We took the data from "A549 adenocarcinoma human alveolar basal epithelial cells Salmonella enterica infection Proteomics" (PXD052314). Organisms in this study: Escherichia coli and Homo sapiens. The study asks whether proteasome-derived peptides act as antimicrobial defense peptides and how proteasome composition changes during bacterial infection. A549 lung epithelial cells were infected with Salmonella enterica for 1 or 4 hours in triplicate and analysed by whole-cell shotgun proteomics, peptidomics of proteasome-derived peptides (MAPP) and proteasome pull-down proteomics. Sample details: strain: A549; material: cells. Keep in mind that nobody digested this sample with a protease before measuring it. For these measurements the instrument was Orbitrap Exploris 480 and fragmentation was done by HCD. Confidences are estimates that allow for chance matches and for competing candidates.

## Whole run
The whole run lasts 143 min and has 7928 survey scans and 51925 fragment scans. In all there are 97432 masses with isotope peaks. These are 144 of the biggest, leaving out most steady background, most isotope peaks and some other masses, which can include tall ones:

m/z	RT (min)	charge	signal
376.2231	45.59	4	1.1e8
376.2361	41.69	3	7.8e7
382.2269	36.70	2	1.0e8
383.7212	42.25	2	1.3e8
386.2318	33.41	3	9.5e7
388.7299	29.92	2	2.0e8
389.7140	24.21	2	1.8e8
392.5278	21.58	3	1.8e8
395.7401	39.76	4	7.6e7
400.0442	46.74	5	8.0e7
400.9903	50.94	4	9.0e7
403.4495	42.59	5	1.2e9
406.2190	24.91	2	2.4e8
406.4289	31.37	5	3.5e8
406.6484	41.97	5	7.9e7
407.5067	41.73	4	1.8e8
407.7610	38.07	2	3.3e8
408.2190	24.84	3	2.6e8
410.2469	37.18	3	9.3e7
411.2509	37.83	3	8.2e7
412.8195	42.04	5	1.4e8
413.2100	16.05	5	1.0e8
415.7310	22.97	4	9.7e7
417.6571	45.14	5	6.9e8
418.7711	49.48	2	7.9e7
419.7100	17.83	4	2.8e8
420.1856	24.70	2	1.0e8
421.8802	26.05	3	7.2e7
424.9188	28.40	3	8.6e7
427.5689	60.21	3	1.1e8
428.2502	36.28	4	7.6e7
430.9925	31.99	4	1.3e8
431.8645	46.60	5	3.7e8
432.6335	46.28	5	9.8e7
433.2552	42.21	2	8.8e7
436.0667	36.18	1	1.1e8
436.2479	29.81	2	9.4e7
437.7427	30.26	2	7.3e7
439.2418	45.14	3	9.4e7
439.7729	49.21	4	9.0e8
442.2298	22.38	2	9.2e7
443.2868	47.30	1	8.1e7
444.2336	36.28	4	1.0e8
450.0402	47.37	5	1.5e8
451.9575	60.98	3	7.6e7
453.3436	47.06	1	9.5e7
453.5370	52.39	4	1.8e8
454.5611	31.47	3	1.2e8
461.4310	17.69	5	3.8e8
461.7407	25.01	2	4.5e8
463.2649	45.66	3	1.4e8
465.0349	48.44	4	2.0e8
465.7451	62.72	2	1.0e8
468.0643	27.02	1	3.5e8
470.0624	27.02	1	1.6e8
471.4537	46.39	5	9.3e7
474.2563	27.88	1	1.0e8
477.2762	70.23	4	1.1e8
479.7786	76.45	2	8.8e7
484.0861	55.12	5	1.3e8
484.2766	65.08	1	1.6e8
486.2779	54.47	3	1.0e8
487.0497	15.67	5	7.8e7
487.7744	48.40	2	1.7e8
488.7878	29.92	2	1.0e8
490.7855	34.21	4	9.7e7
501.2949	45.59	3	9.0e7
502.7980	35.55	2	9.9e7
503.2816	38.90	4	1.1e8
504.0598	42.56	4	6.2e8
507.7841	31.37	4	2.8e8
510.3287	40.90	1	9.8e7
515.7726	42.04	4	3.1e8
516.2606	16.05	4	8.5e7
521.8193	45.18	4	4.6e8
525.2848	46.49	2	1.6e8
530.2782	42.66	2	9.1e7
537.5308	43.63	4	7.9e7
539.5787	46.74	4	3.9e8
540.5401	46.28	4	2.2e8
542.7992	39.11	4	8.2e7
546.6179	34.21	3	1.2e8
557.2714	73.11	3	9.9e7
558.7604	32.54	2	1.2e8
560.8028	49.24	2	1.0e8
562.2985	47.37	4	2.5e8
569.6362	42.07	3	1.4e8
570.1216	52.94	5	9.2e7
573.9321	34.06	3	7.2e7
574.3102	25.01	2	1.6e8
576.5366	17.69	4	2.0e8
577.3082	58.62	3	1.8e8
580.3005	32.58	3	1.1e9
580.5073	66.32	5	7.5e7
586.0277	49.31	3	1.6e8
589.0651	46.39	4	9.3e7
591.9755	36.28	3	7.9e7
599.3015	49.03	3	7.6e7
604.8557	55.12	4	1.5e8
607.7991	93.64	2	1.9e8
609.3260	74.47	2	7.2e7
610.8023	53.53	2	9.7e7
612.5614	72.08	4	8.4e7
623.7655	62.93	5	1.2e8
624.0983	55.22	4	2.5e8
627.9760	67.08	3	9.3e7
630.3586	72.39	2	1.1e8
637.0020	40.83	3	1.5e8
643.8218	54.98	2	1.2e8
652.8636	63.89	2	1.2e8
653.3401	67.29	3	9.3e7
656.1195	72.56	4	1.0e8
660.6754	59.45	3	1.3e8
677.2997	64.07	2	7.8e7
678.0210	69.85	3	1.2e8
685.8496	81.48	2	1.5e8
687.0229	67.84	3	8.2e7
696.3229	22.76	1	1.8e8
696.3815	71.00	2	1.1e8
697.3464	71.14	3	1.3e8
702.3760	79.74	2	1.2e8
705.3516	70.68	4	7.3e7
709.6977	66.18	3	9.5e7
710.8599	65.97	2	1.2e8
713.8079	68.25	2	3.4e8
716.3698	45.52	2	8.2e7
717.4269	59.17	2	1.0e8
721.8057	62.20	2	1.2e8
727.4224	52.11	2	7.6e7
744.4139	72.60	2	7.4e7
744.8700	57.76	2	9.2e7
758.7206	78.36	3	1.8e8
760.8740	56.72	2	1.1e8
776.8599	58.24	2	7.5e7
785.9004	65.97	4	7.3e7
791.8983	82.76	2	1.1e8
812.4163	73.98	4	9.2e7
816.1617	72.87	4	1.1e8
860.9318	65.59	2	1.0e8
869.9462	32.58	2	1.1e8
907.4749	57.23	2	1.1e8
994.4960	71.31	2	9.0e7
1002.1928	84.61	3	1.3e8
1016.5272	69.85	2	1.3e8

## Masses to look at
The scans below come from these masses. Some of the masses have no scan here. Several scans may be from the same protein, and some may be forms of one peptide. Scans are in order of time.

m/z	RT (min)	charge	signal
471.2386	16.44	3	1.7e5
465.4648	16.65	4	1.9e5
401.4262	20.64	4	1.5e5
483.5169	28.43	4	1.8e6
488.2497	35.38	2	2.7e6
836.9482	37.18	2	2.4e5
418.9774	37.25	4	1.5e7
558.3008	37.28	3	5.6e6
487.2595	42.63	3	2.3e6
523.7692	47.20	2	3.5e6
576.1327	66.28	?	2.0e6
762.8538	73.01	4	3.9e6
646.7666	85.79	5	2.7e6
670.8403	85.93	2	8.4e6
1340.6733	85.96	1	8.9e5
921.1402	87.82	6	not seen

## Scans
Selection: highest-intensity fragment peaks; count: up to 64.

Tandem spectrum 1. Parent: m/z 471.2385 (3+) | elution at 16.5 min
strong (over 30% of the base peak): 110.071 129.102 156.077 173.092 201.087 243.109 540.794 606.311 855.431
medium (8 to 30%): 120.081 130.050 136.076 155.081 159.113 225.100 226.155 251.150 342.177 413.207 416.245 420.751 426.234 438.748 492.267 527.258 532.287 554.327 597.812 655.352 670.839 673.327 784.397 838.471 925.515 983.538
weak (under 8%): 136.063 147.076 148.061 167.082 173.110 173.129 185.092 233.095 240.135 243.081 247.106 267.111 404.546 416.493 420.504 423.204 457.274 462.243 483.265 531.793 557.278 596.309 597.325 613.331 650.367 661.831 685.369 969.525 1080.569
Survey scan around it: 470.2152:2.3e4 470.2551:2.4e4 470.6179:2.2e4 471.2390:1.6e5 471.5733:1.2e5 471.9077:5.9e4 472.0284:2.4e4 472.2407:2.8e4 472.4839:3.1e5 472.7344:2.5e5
Suggested sequence: AEMPKAEKNAVSH (99%)
Peak labels: {"imm H": 110.071, "y1": 156.077, "a2": 173.092, "b2": 201.087, "y2-H2O": 225.100, "PK internal": 226.155, "y2": 243.109, "y3": 342.177, "y11 3+": 404.546, "PKAE internal": 426.234, "KAEK internal": 457.274, "y9-H2O 2+": 483.265, "y9 2+": 492.267, "y5": 527.258, "y10-H2O 2+": 531.793, "y10 2+": 540.794, "PKAEK internal": 554.327, "b5": 557.278, "y11 2+": 606.311, "y6": 655.352, "y12-H2O 2+": 661.831, "y12 2+": 670.839, "y7": 784.397, "y8": 855.431, "y10": 1080.569}

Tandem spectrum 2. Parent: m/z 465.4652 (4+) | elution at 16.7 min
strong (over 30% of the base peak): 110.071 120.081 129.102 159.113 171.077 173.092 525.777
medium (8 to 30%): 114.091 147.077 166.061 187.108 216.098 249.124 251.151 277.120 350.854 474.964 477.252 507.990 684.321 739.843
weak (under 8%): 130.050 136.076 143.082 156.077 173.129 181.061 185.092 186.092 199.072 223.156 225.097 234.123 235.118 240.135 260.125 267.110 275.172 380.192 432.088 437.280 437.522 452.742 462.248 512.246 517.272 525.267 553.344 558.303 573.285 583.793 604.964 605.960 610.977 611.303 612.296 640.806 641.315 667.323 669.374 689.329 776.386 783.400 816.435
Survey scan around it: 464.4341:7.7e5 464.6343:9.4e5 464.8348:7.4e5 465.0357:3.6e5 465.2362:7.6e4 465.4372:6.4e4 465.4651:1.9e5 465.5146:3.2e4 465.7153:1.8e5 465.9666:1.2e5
Suggested sequence: FESQSDDPHFHEKKQ (99%)
Peak labels: {"imm H": 110.071, "imm F": 120.081, "y1-NH3": 130.050, "y1": 147.077, "a2": 249.124, "y2": 275.172, "b2": 277.120, "y8 3+": 350.854, "y7 2+": 477.252, "y8 2+": 525.777, "y10 2+": 640.806, "y5": 669.374, "y11 2+": 684.321, "y12-NH3 2+": 739.843, "PHFHEK internal": 776.386, "y6": 816.435}

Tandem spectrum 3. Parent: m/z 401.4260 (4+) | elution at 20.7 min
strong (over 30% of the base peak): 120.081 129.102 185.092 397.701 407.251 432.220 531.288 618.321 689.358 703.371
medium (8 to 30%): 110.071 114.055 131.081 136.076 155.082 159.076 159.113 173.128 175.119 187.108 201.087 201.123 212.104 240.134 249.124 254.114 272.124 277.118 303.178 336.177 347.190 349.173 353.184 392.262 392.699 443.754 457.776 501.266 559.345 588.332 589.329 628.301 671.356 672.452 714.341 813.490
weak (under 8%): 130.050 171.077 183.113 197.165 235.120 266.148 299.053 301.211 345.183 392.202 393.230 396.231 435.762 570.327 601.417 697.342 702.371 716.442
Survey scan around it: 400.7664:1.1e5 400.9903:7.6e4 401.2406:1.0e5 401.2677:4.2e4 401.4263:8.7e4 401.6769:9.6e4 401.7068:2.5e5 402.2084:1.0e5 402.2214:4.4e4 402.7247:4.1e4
Against scan 2, the neutral mass is about 256.16 Da lighter. Shared peaks include that scan's b2. Moved by the same mass, divided by the ion's charge: that scan's y7 2+ to 349.173 (y5 2+ here), y8 2+ to 397.701 (y6 2+ here).
Suggested sequence: FESQSDDPHFHEK (90%)
Peak labels: {"imm H": 110.071, "imm F": 120.081, "y1-H2O": 129.102, "a2": 249.124, "b2": 277.118, "y5 2+": 349.173, "y6 2+": 397.701, "y5": 697.342}
Looks chimeric with: SLKGTTVTPDKRKGL, 4+, precursor 400.99. Ions: b2 201.123, b6 588.332, y5 601.417, y6 716.442, y7 813.490

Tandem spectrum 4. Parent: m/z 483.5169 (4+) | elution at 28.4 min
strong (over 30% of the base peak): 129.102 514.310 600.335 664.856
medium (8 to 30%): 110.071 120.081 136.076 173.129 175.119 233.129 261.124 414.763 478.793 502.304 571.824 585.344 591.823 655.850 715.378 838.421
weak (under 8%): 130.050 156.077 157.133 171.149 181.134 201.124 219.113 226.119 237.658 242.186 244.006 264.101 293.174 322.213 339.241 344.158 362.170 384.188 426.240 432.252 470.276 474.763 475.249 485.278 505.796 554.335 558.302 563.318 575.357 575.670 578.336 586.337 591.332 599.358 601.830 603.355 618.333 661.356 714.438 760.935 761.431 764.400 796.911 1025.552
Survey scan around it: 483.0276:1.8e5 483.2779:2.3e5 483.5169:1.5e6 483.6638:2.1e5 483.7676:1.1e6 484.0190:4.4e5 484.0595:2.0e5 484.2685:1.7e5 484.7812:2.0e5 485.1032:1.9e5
Suggested sequence: KLPYTEGDAQQLQRKR (99%)
Peak labels: {"imm Y": 136.076, "y1": 175.119, "PY-CO internal": 233.129, "b2": 242.186, "PY internal": 261.124, "b5-H2O 2+": 293.174, "b3-NH3": 322.213, "b3": 339.241, "PYT-H2O internal": 344.158, "PYT internal": 362.170, "y6 2+": 414.763, "y7-NH3 2+": 470.276, "y7 2+": 478.793, "b4-NH3": 485.278, "b4": 502.304, "y8-NH3 2+": 505.796, "y8 2+": 514.310, "y9 2+": 571.824, "a5": 575.357, "b5-H2O": 585.344, "y10-H2O 2+": 591.332, "y10-NH3 2+": 591.823, "y10 2+": 600.335, "b5": 603.355, "y11-H2O 2+": 655.850, "y11 2+": 664.856, "y12 2+": 715.378, "y13 2+": 796.911}

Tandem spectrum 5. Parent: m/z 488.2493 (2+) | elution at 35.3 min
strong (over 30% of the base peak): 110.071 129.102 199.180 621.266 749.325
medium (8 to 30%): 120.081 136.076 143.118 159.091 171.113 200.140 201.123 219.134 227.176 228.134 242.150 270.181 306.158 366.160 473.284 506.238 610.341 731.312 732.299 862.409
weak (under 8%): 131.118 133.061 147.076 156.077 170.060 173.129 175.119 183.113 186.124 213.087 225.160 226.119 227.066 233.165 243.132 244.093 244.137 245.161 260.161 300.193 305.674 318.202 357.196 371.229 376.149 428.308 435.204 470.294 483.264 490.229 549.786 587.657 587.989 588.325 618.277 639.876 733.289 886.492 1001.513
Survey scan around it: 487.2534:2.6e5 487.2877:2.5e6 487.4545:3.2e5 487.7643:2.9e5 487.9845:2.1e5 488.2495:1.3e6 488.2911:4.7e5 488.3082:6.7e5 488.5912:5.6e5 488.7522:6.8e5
Suggested sequence: LLQDAERM (99%)
Peak labels: {"a2": 199.180, "b2": 227.176, "LQ internal": 242.150, "QD internal": 244.093, "y2": 306.158, "y6-H2O 2+": 366.160, "y3": 435.204, "y4": 506.238, "y5": 621.266, "y6-H2O": 731.312, "y6-NH3": 732.299, "y6": 749.325, "y7": 862.409}

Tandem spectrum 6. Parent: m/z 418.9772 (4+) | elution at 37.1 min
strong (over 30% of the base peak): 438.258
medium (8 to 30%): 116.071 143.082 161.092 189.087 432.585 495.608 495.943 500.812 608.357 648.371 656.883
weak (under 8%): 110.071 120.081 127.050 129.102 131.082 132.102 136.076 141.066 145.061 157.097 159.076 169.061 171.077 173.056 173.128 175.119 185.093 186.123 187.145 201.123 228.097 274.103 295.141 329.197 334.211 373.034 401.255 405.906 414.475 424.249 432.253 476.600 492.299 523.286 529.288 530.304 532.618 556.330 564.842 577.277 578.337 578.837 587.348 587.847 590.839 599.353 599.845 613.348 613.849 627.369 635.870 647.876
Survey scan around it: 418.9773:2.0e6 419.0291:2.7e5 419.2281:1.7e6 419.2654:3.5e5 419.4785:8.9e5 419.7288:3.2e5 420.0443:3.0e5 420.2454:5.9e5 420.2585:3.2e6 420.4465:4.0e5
Suggested sequence: STGDPSQPVRLFRGR (99%)
Peak labels: {"imm F": 120.081, "TG-CO internal": 131.082, "TG-H2O internal": 141.066, "GD-CO internal": 145.061, "PS-CO internal": 157.097, "TG internal": 159.076, "a2": 161.092, "b2-H2O": 171.077, "GD internal": 173.056, "y1": 175.119, "PS internal": 185.093, "b2": 189.087, "b3-H2O": 228.097, "TGD internal": 274.103, "y8 3+": 334.211, "y10 3+": 405.906, "prec-H2O 4+": 414.475, "y11 3+": 438.258, "y12 3+": 476.600, "y8-NH3 2+": 492.299, "y13 3+": 495.608, "y13 3+ isotope": 495.943, "y8 2+": 500.812, "y14 3+": 529.288, "y9-NH3 2+": 556.330, "y9 2+": 564.842, "y10-H2O 2+": 599.353, "y10-NH3 2+": 599.845, "y10 2+": 608.357, "y11-H2O 2+": 647.876, "y11-NH3 2+": 648.371, "y11 2+": 656.883}

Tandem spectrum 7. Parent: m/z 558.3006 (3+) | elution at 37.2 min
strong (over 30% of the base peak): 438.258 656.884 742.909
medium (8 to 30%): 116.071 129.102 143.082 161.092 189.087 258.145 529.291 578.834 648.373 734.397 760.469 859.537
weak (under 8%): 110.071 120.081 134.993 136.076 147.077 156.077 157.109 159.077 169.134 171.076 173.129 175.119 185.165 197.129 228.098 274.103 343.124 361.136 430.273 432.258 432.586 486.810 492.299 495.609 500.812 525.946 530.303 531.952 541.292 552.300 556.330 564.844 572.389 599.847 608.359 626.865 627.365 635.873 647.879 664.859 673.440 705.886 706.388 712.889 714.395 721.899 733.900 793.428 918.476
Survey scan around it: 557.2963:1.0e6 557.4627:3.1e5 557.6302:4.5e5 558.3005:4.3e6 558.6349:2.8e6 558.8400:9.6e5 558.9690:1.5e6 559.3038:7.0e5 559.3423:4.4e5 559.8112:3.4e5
The same neutral mass as scan 6, at another charge and at about the same time. The peaks in common include that scan's b2, y1, y8 2+, y9 2+, y10 2+, y11 2+, y13 3+ and y14 3+.
Suggested sequence: STGDPSQPVRLFRGR (99%)
Peak labels: {"imm F": 120.081, "y1-H2O": 157.109, "TG internal": 159.077, "a2": 161.092, "PV-CO internal": 169.134, "b2-H2O": 171.076, "y1": 175.119, "b2": 189.087, "PV internal": 197.129, "b3-H2O": 228.098, "TGD internal": 274.103, "b4-H2O": 343.124, "b4": 361.136, "y8-NH3 2+": 492.299, "y13 3+": 495.609, "y8 2+": 500.812, "y14 3+": 529.291, "prec-H2O 3+": 552.300, "y9-NH3 2+": 556.330, "y9 2+": 564.844, "y10-NH3 2+": 599.847, "y10 2+": 608.359, "y11-H2O 2+": 647.879, "y11-NH3 2+": 648.373, "y11 2+": 656.884, "y12-NH3 2+": 705.886, "y12-NH3 2+ isotope": 706.388, "y12 2+": 714.395, "y13-H2O 2+": 733.900, "y13-NH3 2+": 734.397, "y13 2+": 742.909, "y14 2+": 793.428}
Looks chimeric with: SGLVSTGLKVR, 2+, precursor 558.84. Ions: b3 258.145, y5 572.389, y6 673.440, y7 760.469, y8 859.537

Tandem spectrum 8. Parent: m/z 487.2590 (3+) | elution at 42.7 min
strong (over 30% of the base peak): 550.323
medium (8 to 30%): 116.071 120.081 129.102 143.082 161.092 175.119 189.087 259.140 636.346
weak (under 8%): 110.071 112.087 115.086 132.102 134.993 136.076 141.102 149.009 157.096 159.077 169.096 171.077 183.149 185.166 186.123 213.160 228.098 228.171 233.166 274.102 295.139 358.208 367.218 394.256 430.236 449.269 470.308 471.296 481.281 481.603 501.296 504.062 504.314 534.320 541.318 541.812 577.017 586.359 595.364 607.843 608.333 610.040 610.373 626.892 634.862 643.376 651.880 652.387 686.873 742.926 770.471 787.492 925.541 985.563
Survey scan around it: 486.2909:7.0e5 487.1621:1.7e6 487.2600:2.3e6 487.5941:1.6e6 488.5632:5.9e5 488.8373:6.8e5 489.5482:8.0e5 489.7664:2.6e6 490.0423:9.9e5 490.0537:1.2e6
Relative to scan 6, the neutral mass is about 213.12 Da lighter. Shared peaks include scan 6's b2 and y1. Shifted by that mass, divided by the ion's charge: that scan's y8 2+ to 394.256 (y6 2+ here), y11 2+ to 550.323 (y9 2+ here).
Suggested sequence: STGDPSQPVRLFR (99%)
Peak labels: {"imm R-NH3": 112.087, "imm F": 120.081, "TG internal": 159.077, "a2": 161.092, "b2-H2O": 171.077, "y1": 175.119, "b2": 189.087, "b3-H2O": 228.098, "TGD internal": 274.102, "y6 2+": 394.256, "y9-H2O 2+": 541.318, "y9-NH3 2+": 541.812, "y9 2+": 550.323, "y10 2+": 607.843, "y11 2+": 636.346, "y12 2+": 686.873, "y6-NH3": 770.471, "y6": 787.492, "y8-NH3": 985.563}

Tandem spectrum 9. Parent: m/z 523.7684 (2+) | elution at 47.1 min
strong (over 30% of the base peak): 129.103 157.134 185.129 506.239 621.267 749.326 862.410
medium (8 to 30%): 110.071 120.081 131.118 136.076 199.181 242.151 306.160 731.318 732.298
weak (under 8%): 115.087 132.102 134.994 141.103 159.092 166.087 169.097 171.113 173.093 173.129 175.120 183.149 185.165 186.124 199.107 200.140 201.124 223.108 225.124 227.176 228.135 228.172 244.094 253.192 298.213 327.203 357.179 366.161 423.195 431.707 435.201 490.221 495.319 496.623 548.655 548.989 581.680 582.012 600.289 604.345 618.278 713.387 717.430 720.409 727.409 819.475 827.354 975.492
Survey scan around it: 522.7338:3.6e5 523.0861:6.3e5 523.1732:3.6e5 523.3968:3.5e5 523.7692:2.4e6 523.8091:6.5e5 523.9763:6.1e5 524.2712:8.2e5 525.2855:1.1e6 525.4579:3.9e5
Against scan 5, the neutral mass is about 71.04 Da heavier. Shared peaks include scan 5's y2, y3, y4, y5, y6 and y7. Moved by the same mass: scan 5's b2 to 298.213 (b3 here).
Suggested sequence: ALLQDAERM (99%)
Peak labels: {"a2": 157.134, "b2": 185.129, "LL-CO internal": 199.181, "LL internal": 227.176, "LQ internal": 242.151, "QD internal": 244.094, "b3": 298.213, "y2": 306.160, "LQD internal": 357.179, "y6-H2O 2+": 366.161, "y7-NH3 2+": 423.195, "y7 2+": 431.707, "y3": 435.201, "y4": 506.239, "y5": 621.267, "y6-H2O": 731.318, "y6-NH3": 732.298, "y6": 749.326, "y7": 862.410, "y8": 975.492}

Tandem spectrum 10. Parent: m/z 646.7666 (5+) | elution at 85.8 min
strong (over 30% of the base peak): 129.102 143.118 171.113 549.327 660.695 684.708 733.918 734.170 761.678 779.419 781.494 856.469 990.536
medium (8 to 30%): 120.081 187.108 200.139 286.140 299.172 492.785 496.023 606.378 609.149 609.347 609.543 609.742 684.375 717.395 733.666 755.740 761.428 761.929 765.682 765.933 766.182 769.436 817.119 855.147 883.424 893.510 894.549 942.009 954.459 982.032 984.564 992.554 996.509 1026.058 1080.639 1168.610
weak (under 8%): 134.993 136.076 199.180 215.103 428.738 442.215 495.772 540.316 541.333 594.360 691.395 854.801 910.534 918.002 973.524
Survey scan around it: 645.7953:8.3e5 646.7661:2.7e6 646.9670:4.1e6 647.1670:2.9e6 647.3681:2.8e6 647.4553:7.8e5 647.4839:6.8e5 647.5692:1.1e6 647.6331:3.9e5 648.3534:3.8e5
Suggested sequence: not identified

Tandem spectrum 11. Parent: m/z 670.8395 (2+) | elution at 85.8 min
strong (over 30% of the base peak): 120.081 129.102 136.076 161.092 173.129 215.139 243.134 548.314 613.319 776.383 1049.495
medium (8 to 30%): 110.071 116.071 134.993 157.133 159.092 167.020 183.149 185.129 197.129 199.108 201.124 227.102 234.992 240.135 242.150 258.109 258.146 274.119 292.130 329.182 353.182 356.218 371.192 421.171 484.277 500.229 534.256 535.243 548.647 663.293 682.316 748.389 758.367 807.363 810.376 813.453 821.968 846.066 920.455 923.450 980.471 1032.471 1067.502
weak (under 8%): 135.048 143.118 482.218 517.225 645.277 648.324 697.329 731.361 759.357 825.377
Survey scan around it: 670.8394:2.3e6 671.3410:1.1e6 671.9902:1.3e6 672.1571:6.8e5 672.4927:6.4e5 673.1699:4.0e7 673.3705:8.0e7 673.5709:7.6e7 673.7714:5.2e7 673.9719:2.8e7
Suggested sequence: LELQEYFGSLAA (99%)
Peak labels: {"imm F": 120.081, "imm Y": 136.076, "LA-CO internal": 157.133, "y2": 161.092, "SL-CO internal": 173.129, "LA internal": 185.129, "SL internal": 201.124, "a2": 215.139, "GSL-H2O internal": 240.135, "LQ internal": 242.150, "b2": 243.134, "QE internal": 258.109, "GSL internal": 258.146, "FGS-H2O internal": 274.119, "FGS internal": 292.130, "GSLA internal": 329.182, "ELQ-H2O internal": 353.182, "b3": 356.218, "ELQ internal": 371.192, "QEY internal": 421.171, "b4": 484.277, "LQEY internal": 534.256, "b5": 613.319, "a6": 748.389, "b6-H2O": 758.367, "b6-NH3": 759.357, "b6": 776.383, "b7": 923.450, "b8": 980.471, "b9-H2O": 1049.495, "b9": 1067.502}

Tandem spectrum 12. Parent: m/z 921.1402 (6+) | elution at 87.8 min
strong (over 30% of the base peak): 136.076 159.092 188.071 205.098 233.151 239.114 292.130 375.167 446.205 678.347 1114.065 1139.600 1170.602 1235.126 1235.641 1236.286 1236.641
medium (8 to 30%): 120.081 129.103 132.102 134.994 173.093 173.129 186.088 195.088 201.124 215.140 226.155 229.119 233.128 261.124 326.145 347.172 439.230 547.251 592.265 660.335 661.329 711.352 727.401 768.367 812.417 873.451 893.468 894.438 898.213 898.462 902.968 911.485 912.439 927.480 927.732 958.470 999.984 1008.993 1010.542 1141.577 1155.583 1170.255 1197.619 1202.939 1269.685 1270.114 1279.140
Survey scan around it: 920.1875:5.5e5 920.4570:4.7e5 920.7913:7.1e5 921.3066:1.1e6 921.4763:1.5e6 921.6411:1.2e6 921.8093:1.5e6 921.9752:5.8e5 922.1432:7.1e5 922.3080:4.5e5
Suggested sequence: unidentified

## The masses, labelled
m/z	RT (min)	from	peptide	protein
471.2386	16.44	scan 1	AEMPKAEKNAVSH	ITPA
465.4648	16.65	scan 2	FESQSDDPHFHEKKQ	CASP7
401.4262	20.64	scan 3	FESQSDDPHFHEK	CASP7
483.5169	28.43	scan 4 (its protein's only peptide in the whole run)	KLPYTEGDAQQLQRKR	RAP1GAP (rests on one peptide)
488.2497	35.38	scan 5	LLQDAERM	TNS4
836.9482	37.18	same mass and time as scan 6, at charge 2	STGDPSQPVRLFRGR	ITPA
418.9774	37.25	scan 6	STGDPSQPVRLFRGR	ITPA
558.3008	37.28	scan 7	STGDPSQPVRLFRGR	ITPA
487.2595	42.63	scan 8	STGDPSQPVRLFR	ITPA
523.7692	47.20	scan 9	ALLQDAERM	TNS4
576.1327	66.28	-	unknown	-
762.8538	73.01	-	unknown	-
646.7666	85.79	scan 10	unknown	-
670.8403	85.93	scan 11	LELQEYFGSLAA	ITPA
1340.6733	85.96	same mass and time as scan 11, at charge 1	LELQEYFGSLAA	ITPA
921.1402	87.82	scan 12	unknown	-

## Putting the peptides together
- Scans 1, 6, 7, 8 and 11: 4 peptides of Inosine triphosphate pyrophosphatase (ITPA, Q9BY32). These scans cover residues 121-135, 165-177 and 183-194 of its 194 residues.
- Scans 2 and 3: 2 peptides of Caspase-7 (CASP7, P55210). These scans cover residues 273-287 of its 303 residues.
- Scans 5 and 9: 2 peptides of Tensin-4 (TNS4, Q8IZW8). These scans cover residues 707-715 of its 715 residues.